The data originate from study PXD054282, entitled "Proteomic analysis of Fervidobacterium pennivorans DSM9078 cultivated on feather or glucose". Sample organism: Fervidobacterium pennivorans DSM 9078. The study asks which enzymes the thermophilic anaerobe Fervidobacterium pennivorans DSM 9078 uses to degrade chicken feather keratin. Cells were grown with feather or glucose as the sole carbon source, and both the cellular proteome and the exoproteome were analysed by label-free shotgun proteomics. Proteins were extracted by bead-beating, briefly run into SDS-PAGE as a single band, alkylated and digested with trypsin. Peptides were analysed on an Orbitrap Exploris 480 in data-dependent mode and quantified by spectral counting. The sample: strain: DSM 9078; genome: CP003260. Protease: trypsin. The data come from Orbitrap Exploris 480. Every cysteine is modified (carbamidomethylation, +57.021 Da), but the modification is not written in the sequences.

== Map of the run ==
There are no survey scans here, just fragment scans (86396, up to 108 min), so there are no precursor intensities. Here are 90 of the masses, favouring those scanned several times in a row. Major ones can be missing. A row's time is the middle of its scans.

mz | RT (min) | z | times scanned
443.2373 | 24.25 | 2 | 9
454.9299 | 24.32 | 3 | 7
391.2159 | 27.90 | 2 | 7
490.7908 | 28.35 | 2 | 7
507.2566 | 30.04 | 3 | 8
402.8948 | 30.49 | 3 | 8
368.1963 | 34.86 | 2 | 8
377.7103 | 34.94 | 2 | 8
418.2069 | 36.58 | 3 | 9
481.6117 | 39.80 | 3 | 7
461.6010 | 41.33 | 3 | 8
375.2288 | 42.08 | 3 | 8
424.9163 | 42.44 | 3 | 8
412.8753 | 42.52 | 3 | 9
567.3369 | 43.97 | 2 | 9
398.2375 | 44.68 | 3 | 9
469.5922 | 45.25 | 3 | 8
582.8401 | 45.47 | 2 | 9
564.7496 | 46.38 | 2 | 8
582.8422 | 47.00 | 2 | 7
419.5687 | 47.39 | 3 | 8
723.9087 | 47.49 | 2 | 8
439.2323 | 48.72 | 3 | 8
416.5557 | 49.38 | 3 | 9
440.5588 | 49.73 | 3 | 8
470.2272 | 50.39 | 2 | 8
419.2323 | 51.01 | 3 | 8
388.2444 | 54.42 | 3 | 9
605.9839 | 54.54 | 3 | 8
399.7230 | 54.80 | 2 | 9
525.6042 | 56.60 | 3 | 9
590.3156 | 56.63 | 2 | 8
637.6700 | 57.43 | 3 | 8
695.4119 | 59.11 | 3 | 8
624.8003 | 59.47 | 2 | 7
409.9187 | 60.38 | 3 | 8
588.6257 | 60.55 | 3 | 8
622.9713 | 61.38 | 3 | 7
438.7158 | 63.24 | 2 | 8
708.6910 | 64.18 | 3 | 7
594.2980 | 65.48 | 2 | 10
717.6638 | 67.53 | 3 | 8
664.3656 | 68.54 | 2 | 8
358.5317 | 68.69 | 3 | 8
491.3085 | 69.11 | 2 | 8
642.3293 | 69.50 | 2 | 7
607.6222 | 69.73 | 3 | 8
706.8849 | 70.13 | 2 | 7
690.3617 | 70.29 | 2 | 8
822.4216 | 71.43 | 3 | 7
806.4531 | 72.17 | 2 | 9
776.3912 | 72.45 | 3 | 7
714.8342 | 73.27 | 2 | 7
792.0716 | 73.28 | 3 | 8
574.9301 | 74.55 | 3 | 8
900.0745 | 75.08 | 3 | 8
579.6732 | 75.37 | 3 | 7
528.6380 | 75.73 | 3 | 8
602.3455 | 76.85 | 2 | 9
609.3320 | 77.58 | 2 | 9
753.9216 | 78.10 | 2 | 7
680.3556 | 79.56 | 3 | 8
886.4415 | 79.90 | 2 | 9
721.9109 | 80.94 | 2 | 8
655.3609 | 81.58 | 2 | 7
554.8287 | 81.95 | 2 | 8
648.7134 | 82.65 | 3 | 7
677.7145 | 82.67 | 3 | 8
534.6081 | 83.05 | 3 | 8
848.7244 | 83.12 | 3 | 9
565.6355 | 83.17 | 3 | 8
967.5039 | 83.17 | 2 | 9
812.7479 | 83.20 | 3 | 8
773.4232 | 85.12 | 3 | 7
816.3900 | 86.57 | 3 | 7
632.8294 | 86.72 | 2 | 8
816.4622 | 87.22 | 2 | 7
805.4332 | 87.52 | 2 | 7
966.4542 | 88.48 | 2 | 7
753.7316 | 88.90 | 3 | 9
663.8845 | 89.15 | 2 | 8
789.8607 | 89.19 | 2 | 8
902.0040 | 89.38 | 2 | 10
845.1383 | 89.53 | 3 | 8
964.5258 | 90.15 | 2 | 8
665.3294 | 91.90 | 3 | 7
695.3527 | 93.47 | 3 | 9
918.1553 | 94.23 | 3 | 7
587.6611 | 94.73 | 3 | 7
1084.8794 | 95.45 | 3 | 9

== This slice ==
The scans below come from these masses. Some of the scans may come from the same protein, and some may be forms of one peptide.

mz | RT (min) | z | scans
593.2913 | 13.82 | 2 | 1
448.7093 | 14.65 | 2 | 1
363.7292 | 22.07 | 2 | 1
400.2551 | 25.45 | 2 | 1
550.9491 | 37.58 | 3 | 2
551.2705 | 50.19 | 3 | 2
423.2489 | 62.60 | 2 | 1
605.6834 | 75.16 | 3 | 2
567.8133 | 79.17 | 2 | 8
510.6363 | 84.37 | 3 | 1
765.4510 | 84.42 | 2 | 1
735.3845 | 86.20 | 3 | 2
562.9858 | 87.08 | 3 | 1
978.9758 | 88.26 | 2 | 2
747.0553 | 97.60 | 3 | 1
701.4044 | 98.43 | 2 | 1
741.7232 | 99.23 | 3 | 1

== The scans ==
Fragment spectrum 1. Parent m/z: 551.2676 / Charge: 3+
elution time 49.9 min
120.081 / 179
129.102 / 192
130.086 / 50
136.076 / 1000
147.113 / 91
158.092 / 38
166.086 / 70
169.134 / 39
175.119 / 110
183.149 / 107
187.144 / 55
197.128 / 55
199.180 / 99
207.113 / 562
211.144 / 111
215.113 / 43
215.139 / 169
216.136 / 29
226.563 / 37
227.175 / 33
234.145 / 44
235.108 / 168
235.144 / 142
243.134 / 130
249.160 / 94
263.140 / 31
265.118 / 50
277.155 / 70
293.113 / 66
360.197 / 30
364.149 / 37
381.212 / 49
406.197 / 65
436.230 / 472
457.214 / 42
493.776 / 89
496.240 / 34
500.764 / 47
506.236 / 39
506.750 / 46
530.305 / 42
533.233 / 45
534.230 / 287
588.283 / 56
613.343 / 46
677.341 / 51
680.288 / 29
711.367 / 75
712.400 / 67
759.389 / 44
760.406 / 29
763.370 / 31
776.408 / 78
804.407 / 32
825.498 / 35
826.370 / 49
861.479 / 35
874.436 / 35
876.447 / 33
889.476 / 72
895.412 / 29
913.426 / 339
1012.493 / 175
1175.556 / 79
Proposed sequence: AYELYVSDSKDFSK
Confidence in the match: 99%
Identified fragments: 147.113 = y1+; 234.145 = y2+; 381.212 = y3+; 496.240 = y4+; 711.367 = y6+; 913.426 = y8+; 457.214 = y8++; 1012.493 = y9+; 506.750 = y9++; 1175.556 = y10+; 588.283 = y10++; 235.108 = b2+; 364.149 = b3+; 129.102 = y1-H2O+; 130.086 = y1-NH3+; 216.136 = y2-H2O+; 895.412 = y8-H2O+; 207.113 = a2+; 215.139 = int EL-CO; 235.144 = int YV-CO; 243.134 = int EL; 249.160 = int LY-CO; 263.140 = int YV; 265.118 = int YE-CO; 277.155 = int LY; 293.113 = int YE; 406.197 = int YEL; 120.081 = imm. F; 136.076 = imm. Y
Likely also present: LPIVM[Oxidation]AVANR [z=2] - 175.119 = y1+; 211.144 = b2+; 360.197 = y3+; 530.305 = y5+; 677.341 = y6+; 776.408 = y7+

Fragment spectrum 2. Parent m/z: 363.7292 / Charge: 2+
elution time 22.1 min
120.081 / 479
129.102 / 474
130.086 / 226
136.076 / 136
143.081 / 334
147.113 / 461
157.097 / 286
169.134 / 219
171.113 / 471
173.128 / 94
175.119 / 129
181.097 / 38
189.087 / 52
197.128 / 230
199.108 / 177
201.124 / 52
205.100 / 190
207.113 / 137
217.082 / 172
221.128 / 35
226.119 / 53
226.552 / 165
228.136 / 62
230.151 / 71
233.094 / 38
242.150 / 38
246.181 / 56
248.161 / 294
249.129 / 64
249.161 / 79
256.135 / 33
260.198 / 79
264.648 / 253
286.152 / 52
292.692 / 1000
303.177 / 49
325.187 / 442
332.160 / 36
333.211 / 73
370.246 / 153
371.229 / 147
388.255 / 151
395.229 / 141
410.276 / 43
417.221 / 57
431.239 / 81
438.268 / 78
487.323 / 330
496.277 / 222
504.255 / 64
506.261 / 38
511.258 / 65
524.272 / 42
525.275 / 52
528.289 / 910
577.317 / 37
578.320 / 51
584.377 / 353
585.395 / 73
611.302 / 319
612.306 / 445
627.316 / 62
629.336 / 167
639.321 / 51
Proposed sequence: AAPVQIK
Confidence in the match: 99%
Identified fragments: 147.113 = y1+; 260.198 = y2+; 388.255 = y3+; 487.323 = y4+; 584.377 = y5+; 292.692 = y5++; 143.081 = b2+; 129.102 = y1-H2O+; 130.086 = y1-NH3+; 370.246 = y3-H2O+; 371.229 = y3-NH3+; 325.187 = int PVQ; 438.268 = int PVQI

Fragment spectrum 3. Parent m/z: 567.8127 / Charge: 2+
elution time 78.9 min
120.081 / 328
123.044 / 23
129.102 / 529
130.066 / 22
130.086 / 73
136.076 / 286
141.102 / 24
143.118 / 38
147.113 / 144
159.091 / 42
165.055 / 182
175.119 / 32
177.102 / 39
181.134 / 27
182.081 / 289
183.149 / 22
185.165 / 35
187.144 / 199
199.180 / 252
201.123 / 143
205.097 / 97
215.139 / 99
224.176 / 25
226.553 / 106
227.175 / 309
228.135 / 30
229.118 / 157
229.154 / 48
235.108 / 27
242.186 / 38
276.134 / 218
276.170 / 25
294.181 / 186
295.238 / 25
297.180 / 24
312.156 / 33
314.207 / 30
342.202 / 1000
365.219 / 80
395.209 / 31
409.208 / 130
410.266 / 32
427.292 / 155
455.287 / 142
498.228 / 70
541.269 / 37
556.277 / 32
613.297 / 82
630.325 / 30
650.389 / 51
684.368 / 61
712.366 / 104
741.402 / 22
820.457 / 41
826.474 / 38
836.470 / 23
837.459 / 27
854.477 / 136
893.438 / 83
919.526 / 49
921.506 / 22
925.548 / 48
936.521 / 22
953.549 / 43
Proposed sequence: none found

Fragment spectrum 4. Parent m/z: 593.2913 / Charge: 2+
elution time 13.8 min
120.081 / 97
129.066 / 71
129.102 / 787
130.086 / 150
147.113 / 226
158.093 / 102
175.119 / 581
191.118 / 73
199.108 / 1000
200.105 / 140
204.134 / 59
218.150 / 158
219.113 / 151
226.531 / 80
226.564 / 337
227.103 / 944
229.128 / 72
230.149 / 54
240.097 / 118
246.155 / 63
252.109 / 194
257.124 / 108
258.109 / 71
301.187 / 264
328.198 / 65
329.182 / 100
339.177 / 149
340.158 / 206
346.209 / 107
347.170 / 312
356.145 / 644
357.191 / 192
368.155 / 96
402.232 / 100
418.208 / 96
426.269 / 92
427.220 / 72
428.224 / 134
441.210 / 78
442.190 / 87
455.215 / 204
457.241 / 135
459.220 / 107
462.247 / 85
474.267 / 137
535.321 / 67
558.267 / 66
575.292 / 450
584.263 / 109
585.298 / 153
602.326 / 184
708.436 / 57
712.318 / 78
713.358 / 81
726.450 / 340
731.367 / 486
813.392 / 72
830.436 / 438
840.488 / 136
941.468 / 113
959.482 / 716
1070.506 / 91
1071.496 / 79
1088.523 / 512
Proposed sequence: PEEVEQQQAK
Confidence in the match: 99%
Identified fragments: 147.113 = y1+; 218.150 = y2+; 346.209 = y3+; 474.267 = y4+; 602.326 = y5+; 731.367 = y6+; 830.436 = y7+; 959.482 = y8+; 1088.523 = y9+; 227.103 = b2+; 356.145 = b3+; 455.215 = b4+; 712.318 = b6+; 129.102 = y1-H2O+; 130.086 = y1-NH3+; 328.198 = y3-H2O+; 329.182 = y3-NH3+; 457.241 = y4-NH3+; 585.298 = y5-NH3+; 713.358 = y6-H2O+; 941.468 = y8-H2O+; 1070.506 = y9-H2O+; 1071.496 = y9-NH3+; 199.108 = a2+; 427.220 = a4+; 200.105 = int QA; 229.128 = int QQ-CO; 240.097 = int EQ-H2O; 257.124 = int QQ; 258.109 = int EQ
Likely also present: DTKNPVKTPGK [z=2] - 204.134 = y2+; 301.187 = y3+; 402.232 = y4+; 459.220 = b4+; 726.450 = y7+; 840.488 = y8+

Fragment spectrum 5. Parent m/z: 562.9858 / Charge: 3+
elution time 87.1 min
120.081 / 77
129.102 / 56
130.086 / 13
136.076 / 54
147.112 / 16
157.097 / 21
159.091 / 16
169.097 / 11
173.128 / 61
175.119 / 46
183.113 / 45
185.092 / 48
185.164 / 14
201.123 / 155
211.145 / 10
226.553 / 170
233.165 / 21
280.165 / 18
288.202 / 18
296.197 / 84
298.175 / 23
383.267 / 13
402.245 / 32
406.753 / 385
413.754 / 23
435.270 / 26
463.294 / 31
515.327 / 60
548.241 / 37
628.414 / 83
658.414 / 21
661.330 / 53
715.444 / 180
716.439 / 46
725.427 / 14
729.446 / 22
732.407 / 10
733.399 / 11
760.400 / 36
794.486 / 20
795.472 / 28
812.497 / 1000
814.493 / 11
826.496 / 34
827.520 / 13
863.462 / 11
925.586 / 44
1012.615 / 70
Proposed sequence: ERFDLVTPAGLDLLK
Confidence in the match: 90%
Identified fragments: 147.112 = y1+; 658.414 = y6+; 729.446 = y7+; 826.496 = y8+; 413.754 = y8++; 548.241 = b4+; 661.330 = b5+; 760.400 = b6+; 129.102 = y1-H2O+; 130.086 = y1-NH3+; 732.407 = a6+; 120.081 = imm. F
Likely also present: ISIPSLINLR [z=2] - 175.119 = y1+; 201.123 = b2+; 288.202 = y2+; 402.245 = y3+; 515.327 = y4+; 628.414 = y5+; 715.444 = y6+; 812.497 = y7+; 925.586 = y8+; 1012.615 = y9+

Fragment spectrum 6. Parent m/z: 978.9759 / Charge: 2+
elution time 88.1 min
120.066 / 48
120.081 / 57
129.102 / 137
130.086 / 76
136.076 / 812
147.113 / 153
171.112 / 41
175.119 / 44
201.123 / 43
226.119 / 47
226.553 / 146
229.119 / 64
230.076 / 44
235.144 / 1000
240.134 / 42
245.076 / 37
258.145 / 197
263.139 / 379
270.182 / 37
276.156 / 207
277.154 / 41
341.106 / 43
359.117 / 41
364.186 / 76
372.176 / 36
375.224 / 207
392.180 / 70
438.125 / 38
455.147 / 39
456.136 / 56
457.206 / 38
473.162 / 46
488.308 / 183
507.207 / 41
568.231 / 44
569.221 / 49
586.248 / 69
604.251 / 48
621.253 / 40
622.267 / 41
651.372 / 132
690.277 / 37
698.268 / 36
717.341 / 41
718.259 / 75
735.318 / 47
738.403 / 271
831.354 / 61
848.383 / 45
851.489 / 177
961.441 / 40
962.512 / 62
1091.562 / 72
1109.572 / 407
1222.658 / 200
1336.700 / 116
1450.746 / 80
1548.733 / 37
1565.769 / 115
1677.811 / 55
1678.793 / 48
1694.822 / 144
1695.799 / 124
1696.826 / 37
Proposed sequence: YVEDNNLEELSYLVEK
Confidence in the match: 99%
Identified fragments: 147.113 = y1+; 276.156 = y2+; 375.224 = y3+; 488.308 = y4+; 651.372 = y5+; 738.403 = y6+; 851.489 = y7+; 1109.572 = y9+; 1222.658 = y10+; 1336.700 = y11+; 1450.746 = y12+; 1565.769 = y13+; 1694.822 = y14+; 263.139 = b2+; 392.180 = b3+; 507.207 = b4+; 621.253 = b5+; 848.383 = b7+; 129.102 = y1-H2O+; 130.086 = y1-NH3+; 258.145 = y2-H2O+; 962.512 = y8-H2O+; 1091.562 = y9-H2O+; 1548.733 = y13-NH3+; 831.354 = b7-NH3+; 235.144 = a2+; 364.186 = a3+; 201.123 = int LS; 229.119 = int VE; 230.076 = int DN; 245.076 = int ED; 277.154 = int YL; 359.117 = int EDN; 372.176 = int LEE; 457.206 = int DNNL; 473.162 = int EDNN; 136.076 = imm. Y

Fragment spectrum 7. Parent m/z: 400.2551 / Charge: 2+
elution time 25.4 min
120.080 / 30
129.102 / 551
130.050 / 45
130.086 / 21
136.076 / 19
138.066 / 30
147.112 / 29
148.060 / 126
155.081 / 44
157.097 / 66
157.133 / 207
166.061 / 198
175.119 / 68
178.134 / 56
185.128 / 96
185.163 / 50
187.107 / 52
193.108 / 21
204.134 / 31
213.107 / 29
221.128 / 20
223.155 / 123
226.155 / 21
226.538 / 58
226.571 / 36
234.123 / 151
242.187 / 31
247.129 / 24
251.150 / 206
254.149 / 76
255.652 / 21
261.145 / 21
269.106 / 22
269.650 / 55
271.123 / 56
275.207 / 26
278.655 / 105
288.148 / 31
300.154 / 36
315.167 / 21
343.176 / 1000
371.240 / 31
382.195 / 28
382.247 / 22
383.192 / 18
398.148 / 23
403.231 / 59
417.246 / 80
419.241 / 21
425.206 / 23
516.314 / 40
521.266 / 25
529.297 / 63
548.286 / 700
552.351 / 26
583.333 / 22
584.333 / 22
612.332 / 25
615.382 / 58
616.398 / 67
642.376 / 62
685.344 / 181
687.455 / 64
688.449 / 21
Proposed sequence: AIVIAQGK
Confidence in the match: 90%
Identified fragments: 147.112 = y1+; 204.134 = y2+; 403.231 = y4+; 516.314 = y5+; 615.382 = y6+; 185.128 = b2+; 129.102 = y1-H2O+; 130.086 = y1-NH3+; 187.107 = y2-NH3+; 315.167 = y3-NH3+; 157.133 = a2+

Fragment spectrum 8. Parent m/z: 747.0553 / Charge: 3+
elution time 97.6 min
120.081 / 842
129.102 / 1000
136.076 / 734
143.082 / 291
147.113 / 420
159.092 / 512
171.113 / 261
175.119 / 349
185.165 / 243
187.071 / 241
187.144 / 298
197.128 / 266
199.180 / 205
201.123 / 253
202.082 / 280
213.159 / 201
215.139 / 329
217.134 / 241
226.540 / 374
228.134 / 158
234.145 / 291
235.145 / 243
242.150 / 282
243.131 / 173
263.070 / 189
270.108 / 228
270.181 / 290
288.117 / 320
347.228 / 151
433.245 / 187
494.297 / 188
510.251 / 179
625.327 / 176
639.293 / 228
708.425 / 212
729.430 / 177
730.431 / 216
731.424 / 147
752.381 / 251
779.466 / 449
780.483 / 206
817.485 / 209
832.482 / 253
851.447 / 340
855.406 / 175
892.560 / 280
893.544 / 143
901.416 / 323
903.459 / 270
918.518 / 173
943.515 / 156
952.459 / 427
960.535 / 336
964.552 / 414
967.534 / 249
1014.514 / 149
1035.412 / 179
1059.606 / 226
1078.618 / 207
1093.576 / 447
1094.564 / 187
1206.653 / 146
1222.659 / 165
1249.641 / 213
Proposed sequence: AAVAEKSDEIM[Oxidation]DALATIFLSK
Confidence in the match: 99%
Identified fragments: 147.113 = y1+; 234.145 = y2+; 347.228 = y3+; 494.297 = y4+; 708.425 = y6+; 779.466 = y7+; 892.560 = y8+; 1078.618 = y10+; 143.082 = b2+; 242.150 = b3+; 901.416 = b9+; 1014.514 = b10+; 129.102 = y1-H2O+; 433.245 = int ATIF; 120.081 = imm. F
Likely also present: GETLEIVLESFEK [z=2] - 187.071 = b2+; 288.117 = b3+; 752.381 = y6+; 851.447 = y7+; 1093.576 = y9+

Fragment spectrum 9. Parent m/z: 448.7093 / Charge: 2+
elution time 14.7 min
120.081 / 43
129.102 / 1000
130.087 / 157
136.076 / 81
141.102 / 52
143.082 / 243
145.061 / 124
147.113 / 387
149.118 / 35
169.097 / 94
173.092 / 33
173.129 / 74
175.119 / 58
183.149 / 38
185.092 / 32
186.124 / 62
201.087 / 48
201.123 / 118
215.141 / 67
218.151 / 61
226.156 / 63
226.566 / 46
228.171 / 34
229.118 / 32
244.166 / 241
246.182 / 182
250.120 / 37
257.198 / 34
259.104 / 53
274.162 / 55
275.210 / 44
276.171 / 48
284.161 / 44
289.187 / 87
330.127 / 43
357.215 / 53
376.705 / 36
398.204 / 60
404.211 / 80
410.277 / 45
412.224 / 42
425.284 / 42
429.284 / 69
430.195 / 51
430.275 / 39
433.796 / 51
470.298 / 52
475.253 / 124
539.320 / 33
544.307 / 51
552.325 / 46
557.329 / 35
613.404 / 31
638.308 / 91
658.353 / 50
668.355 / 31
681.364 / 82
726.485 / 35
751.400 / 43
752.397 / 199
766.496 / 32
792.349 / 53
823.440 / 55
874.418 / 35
Proposed sequence: SGNYADAAK
Confidence in the match: 99%
Identified fragments: 147.113 = y1+; 218.151 = y2+; 289.187 = y3+; 404.211 = y4+; 475.253 = y5+; 638.308 = y6+; 145.061 = b2+; 259.104 = b3+; 129.102 = y1-H2O+; 130.087 = y1-NH3+; 201.123 = y2-NH3+; 792.349 = y8-NH3+; 136.076 = imm. Y
Likely also present: KVEISENDGKPK [z=3] - 228.171 = b2+; 244.166 = y2+; 357.215 = b3+; 429.284 = y4+; 470.298 = b4+; 544.307 = y5+; 557.329 = b5+; 658.353 = y6+

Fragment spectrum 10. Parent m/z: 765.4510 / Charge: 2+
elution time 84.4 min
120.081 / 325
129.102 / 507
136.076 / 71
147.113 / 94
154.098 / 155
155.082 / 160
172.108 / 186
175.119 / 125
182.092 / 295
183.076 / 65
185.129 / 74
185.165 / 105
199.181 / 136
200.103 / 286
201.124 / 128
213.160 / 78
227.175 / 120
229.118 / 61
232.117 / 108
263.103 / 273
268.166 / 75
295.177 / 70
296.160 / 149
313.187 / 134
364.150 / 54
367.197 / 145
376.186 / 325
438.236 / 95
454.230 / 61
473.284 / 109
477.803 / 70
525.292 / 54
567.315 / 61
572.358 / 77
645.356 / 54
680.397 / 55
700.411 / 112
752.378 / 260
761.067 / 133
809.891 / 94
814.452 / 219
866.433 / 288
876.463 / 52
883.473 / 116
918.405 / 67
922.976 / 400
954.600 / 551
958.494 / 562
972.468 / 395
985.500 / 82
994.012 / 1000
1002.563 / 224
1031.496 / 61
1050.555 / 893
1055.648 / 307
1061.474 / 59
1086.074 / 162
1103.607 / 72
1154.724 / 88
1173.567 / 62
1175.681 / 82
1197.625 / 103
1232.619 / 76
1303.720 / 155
Proposed sequence: FDLVTPAGLDLLKK
Confidence in the match: 90%
Identified fragments: 147.113 = y1+; 954.600 = y9+; 477.803 = y9++; 1055.648 = y10+; 1154.724 = y11+; 263.103 = b2+; 376.186 = b3+; 129.102 = y1-H2O+; 120.081 = imm. F

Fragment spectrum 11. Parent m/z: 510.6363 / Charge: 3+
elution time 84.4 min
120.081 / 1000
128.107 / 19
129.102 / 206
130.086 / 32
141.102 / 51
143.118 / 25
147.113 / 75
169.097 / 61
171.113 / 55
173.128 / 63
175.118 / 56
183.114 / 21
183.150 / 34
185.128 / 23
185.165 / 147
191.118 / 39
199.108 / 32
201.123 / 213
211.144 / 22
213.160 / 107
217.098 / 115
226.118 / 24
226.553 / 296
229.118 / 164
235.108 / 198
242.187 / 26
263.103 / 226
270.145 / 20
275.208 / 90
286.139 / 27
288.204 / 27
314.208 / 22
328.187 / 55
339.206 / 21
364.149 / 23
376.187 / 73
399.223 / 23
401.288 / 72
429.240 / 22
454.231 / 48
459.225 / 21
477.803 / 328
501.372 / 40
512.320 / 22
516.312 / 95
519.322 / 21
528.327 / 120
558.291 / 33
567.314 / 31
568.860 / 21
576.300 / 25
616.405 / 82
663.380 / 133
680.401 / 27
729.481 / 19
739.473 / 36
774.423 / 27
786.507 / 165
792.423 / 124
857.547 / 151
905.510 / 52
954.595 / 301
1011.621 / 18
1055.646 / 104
The same neutral mass as scan 10, in a different charge state and at about the same time. Recurring here: scan 10's b2+, b3+, y1+, y9+, y9++ and y10+.
Proposed sequence: FDLVTPAGLDLLKK
Confidence in the match: 99%
Identified fragments: 147.113 = y1+; 275.208 = y2+; 501.372 = y4+; 616.405 = y5+; 729.481 = y6+; 786.507 = y7+; 857.547 = y8+; 954.595 = y9+; 477.803 = y9++; 1055.646 = y10+; 528.327 = y10++; 263.103 = b2+; 376.187 = b3+; 576.300 = b5+; 129.102 = y1-H2O+; 130.086 = y1-NH3+; 519.322 = y10-H2O++; 568.860 = y11-H2O++; 558.291 = b5-H2O+; 235.108 = a2+; 141.102 = int PA-CO; 143.118 = int GL-CO; 169.097 = int PA; 171.113 = int GL; 173.128 = int VT-CO; 183.114 = int VT-H2O; 185.165 = int LV-CO; 199.108 = int TP; 201.123 = int VT; 213.160 = int LV; 226.118 = int PAG; 229.118 = int DL; 242.187 = int LK; 270.145 = int TPA; 286.139 = int GLD; 314.208 = int LVT; 328.187 = int DLV; 339.206 = int PAGL; 399.223 = int GLDL; 454.231 = int PAGLD; 567.314 = int PAGLDL; 120.081 = imm. F
Likely also present: KVSLTPLEFDLLR [z=3] - 175.118 = y1+; 288.204 = y2+; 401.288 = y3+; 516.312 = y4+; 663.380 = y5+; 739.473 = b7+; 792.423 = y6+; 905.510 = y7+

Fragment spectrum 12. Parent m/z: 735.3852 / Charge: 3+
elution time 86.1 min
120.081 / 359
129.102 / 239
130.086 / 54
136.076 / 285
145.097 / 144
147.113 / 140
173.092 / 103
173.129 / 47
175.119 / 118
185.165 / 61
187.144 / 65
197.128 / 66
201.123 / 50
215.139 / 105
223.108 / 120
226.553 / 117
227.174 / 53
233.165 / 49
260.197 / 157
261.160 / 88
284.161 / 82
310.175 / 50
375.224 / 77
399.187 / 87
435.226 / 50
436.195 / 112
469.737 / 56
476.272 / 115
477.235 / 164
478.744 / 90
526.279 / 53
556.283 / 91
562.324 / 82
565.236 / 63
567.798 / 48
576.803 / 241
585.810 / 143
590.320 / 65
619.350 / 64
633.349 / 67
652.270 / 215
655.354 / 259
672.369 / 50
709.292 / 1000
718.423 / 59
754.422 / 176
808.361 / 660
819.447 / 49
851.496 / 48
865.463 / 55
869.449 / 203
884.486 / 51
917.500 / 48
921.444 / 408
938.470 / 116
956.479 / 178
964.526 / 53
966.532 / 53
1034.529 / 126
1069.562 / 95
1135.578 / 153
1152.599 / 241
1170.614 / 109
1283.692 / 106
Proposed sequence: GGRDVAVVDSLTLLVGSETCR
Confidence in the match: 99%
Identified fragments: 175.119 = y1+; 436.195 = y3+; 565.236 = y4+; 652.270 = y5+; 709.292 = y6+; 808.361 = y7+; 921.444 = y8+; 1034.529 = y9+; 1135.578 = y10+; 556.283 = b6+; 655.354 = b7+; 754.422 = b8+; 869.449 = b9+; 435.226 = b9++; 956.479 = b10+; 478.744 = b10++; 1069.562 = b11+; 1170.614 = b12+; 585.810 = b12++; 1283.692 = b13+; 938.470 = b10-H2O+; 469.737 = b10-H2O++; 526.279 = b11-H2O++; 1152.599 = b12-H2O+; 576.803 = b12-H2O++; 633.349 = b13-H2O++; 173.129 = int SL-CO; 187.144 = int LT-CO; 197.128 = int LT-H2O; 201.123 = int SL; 215.139 = int LT; 227.174 = int LL

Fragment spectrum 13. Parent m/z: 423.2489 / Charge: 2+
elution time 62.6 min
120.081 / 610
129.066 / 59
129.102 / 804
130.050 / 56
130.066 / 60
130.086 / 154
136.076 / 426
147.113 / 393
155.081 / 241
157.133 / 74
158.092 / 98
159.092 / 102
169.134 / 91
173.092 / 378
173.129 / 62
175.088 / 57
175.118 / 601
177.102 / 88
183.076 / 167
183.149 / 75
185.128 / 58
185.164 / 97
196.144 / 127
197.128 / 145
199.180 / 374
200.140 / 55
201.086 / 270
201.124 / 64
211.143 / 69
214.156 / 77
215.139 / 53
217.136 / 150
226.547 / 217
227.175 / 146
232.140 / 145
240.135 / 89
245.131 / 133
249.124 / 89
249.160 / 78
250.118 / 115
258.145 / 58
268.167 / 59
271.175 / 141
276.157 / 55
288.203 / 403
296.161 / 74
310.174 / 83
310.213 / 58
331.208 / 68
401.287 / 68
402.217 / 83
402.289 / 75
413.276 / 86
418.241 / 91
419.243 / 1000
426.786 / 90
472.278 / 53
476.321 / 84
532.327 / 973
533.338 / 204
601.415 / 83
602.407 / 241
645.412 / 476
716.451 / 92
Proposed sequence: EALLMLR
Confidence in the match: 99%
Identified fragments: 175.118 = y1+; 288.203 = y2+; 419.243 = y3+; 532.327 = y4+; 645.412 = y5+; 716.451 = y6+; 201.086 = b2+; 158.092 = y1-NH3+; 271.175 = y2-NH3+; 402.217 = y3-NH3+; 183.076 = b2-H2O+; 296.161 = b3-H2O+; 173.092 = a2+; 157.133 = int AL-CO; 185.128 = int AL; 199.180 = int LL-CO; 217.136 = int LM-CO; 227.175 = int LL; 245.131 = int LM

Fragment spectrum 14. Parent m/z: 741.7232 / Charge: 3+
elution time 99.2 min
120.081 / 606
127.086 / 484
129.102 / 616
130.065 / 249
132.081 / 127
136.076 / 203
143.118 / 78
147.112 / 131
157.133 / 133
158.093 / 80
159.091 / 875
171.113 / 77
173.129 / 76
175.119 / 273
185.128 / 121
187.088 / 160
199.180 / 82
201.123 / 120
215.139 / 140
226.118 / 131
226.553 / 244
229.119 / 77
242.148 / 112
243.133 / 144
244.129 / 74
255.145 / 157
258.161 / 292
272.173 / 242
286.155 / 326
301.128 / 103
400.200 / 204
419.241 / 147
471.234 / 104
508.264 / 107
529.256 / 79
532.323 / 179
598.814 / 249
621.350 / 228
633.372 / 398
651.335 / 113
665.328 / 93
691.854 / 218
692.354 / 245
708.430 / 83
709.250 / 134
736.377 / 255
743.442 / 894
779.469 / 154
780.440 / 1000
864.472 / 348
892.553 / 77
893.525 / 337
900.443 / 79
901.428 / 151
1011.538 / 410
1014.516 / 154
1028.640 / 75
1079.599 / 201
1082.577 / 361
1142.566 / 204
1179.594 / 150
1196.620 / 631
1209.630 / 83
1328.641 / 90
Against scan 8, this peptide measures about 16.00 Da lighter. The peaks in common include that scan's b3+, b9+, b10+, y1+, y6+, y7+ and y8+.
Proposed sequence: AAVAEKSDEIMDALATIFLSK
Confidence in the match: 90%
Identified fragments: 147.112 = y1+; 708.430 = y6+; 779.469 = y7+; 892.553 = y8+; 242.148 = b3+; 901.428 = b9+; 1014.516 = b10+; 129.102 = y1-H2O+; 120.081 = imm. F

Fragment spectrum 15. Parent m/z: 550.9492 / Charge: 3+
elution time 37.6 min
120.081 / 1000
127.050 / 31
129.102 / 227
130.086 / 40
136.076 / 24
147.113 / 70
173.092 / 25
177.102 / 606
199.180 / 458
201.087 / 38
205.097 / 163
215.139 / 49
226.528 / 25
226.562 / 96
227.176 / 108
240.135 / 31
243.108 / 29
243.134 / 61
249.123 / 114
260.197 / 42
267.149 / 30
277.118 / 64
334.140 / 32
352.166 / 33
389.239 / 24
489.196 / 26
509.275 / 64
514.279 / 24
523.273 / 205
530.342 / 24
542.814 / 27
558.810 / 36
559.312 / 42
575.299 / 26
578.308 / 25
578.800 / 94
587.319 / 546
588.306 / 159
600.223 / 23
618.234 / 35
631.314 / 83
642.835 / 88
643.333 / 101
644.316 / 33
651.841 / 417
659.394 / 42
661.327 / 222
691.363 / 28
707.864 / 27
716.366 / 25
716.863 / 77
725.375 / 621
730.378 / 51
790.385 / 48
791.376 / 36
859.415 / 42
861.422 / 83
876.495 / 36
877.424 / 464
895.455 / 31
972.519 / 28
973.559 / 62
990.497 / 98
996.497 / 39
Proposed sequence: EAVNQITGFTGEKEK
Confidence in the match: 90%
Identified fragments: 147.113 = y1+; 267.149 = y4++; 691.363 = y6+; 895.455 = y8+; 996.497 = y9+; 201.087 = b2+; 129.102 = y1-H2O+; 130.086 = y1-NH3+; 716.863 = y13-H2O++; 173.092 = a2+; 120.081 = imm. F

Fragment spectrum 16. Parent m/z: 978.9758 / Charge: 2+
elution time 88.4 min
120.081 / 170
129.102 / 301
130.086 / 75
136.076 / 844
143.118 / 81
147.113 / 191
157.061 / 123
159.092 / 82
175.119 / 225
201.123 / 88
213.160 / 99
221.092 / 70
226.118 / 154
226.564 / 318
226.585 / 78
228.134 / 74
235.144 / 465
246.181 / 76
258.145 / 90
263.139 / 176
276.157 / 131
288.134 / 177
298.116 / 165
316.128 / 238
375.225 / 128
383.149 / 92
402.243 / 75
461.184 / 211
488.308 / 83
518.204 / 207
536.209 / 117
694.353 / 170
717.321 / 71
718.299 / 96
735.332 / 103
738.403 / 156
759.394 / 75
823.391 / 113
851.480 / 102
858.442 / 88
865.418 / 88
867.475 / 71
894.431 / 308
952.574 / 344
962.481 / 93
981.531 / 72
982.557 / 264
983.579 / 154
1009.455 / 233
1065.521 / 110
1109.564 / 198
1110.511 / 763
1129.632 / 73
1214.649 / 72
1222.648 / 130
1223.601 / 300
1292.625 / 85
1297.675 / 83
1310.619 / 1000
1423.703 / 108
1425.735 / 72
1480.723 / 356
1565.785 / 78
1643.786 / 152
Same precursor as scan 6 and at about the same time. Shared peaks include that scan's y2+, y3+, y4+, y6+, y7+, y9+, y10+ and y13+.
Proposed sequence: YVEDNNLEELSYLVEK
Confidence in the match: 99%
Identified fragments: 147.113 = y1+; 276.157 = y2+; 375.225 = y3+; 488.308 = y4+; 738.403 = y6+; 851.480 = y7+; 1109.564 = y9+; 1222.648 = y10+; 1565.785 = y13+; 263.139 = b2+; 129.102 = y1-H2O+; 130.086 = y1-NH3+; 258.145 = y2-H2O+; 235.144 = a2+; 136.076 = imm. Y

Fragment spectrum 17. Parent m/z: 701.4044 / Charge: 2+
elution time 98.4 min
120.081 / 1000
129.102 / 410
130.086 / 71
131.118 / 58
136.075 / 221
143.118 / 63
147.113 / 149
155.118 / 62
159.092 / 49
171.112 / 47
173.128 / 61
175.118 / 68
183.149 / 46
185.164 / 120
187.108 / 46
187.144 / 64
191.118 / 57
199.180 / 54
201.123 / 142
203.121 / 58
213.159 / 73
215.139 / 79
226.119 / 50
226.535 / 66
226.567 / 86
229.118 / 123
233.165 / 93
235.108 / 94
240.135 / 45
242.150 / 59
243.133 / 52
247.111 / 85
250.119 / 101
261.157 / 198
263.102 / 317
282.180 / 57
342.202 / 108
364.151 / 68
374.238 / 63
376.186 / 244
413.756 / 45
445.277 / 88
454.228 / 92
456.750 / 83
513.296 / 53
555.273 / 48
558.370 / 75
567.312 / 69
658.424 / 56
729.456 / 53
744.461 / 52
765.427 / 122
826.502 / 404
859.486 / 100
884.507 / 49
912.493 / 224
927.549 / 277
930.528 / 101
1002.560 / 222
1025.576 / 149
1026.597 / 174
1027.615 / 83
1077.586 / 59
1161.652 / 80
Compared with scan 11, this peptide measures about 128.09 Da lighter. Shared peaks include scan 11's b2+, b3+ and y1+. Moved by the same mass, divided by the ion's charge: that scan's y8+ to 729.456 (y7+ here), y9+ to 826.502 (y8+ here), y9++ to 413.756 (y8++ here), y10+ to 927.549 (y9+ here).
Proposed sequence: FDLVTPAGLDLLK
Confidence in the match: 98%
Identified fragments: 147.113 = y1+; 729.456 = y7+; 826.502 = y8+; 413.756 = y8++; 927.549 = y9+; 263.102 = b2+; 376.186 = b3+; 129.102 = y1-H2O+; 130.086 = y1-NH3+; 235.108 = a2+; 226.119 = int PAG; 242.150 = int AGL; 342.202 = int LDL; 454.228 = int PAGLD; 567.312 = int PAGLDL; 120.081 = imm. F
Likely also present: KGHEVTIFLFADSVLAINK [z=3] - 261.157 = y2+; 374.238 = y3+; 445.277 = y4+; 744.461 = y7+; 765.427 = b7+; 859.486 = y8+; 912.493 = b8+; 930.528 = y9+; 1025.576 = b9+; 1077.586 = y10+

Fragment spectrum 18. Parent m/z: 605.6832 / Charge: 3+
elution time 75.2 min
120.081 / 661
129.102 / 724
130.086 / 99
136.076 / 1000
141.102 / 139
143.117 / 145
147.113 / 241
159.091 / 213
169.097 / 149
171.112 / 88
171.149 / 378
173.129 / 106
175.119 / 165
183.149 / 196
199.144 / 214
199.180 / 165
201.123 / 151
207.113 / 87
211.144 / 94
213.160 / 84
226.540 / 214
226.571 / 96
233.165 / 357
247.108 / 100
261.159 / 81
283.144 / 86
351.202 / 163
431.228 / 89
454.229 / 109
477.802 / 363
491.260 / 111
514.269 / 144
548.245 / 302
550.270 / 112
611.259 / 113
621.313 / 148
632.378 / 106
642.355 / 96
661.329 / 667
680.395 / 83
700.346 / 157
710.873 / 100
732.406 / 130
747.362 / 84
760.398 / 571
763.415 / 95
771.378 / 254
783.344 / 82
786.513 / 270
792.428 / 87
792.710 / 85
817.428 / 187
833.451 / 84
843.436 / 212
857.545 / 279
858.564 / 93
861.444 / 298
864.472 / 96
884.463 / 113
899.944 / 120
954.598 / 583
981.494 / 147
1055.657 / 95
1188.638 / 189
Against scan 5, the neutral mass is about 128.09 Da heavier. The peaks in common include scan 5's b4+, b5+, b6+ and y1+. Shifted by that mass, divided by the ion's charge: that scan's y6+ to 786.513 (y7+ here), y7+ to 857.545 (y8+ here), y8+ to 954.598 (y9+ here), y8++ to 477.802 (y9++ here).
Proposed sequence: ERFDLVTPAGLDLLKK
Confidence in the match: 90%
Identified fragments: 147.113 = y1+; 786.513 = y7+; 857.545 = y8+; 954.598 = y9+; 477.802 = y9++; 1055.657 = y10+; 548.245 = b4+; 661.329 = b5+; 760.398 = b6+; 861.444 = b7+; 431.228 = b7++; 129.102 = y1-H2O+; 130.086 = y1-NH3+; 843.436 = b7-H2O+; 732.406 = a6+; 833.451 = a7+; 454.229 = int PAGLD; 120.081 = imm. F

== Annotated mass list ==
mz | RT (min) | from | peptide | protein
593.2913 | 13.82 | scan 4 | PEEVEQQQAK | Flagellar protein FliL (H9U9K6)
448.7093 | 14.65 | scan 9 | SGNYADAAK | Tetratricopeptide repeat protein (H9UBW6)
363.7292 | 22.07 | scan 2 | AAPVQIK | Flagellar protein FliL (H9U9K6)
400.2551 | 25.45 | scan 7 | AIVIAQGK | Flagellar protein FliL (H9U9K6)
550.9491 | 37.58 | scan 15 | EAVNQITGFTGEKEK | Flagellar protein FliL (H9U9K6)
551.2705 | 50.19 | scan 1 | AYELYVSDSKDFSK | Tetratricopeptide repeat protein (H9UBW6)
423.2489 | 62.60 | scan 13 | EALLMLR | Tetratricopeptide repeat protein (H9UBW6)
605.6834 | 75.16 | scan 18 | ERFDLVTPAGLDLLKK | Flagellar protein FliL (H9U9K6)
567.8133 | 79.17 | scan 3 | unknown | -
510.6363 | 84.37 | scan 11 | FDLVTPAGLDLLKK | Flagellar protein FliL (H9U9K6)
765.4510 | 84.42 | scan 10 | FDLVTPAGLDLLKK | Flagellar protein FliL (H9U9K6)
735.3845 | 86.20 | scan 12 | GGRDVAVVDSLTLLVGSETCR | Flagellar protein FliL (H9U9K6)
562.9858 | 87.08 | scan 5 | ERFDLVTPAGLDLLK | Flagellar protein FliL (H9U9K6)
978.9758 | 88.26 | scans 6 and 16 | YVEDNNLEELSYLVEK | Tetratricopeptide repeat protein (H9UBW6)
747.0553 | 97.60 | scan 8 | AAVAEKSDEIM[Oxidation]DALATIFLSK | Flagellar protein FliL (H9U9K6)
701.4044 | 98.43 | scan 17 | FDLVTPAGLDLLK | Flagellar protein FliL (H9U9K6)
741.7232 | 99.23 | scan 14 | AAVAEKSDEIMDALATIFLSK | Flagellar protein FliL (H9U9K6)

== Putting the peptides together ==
- Scans 1, 6, 9, 13 and 16: 4 peptides of Tetratricopeptide repeat protein (Ferpe_0897, H9UBW6). These scans cover residues 41-70, 89-97 and 149-155 of its 178 residues.
- Scans 2, 4, 5, 7, 8, 10, 11, 12, 14, 15, 17 and 18: 10 peptides of Flagellar protein FliL (Ferpe_0037, H9U9K6). These scans cover residues 2-11, 59-73, 81-138 and 142-156 of its 173 residues.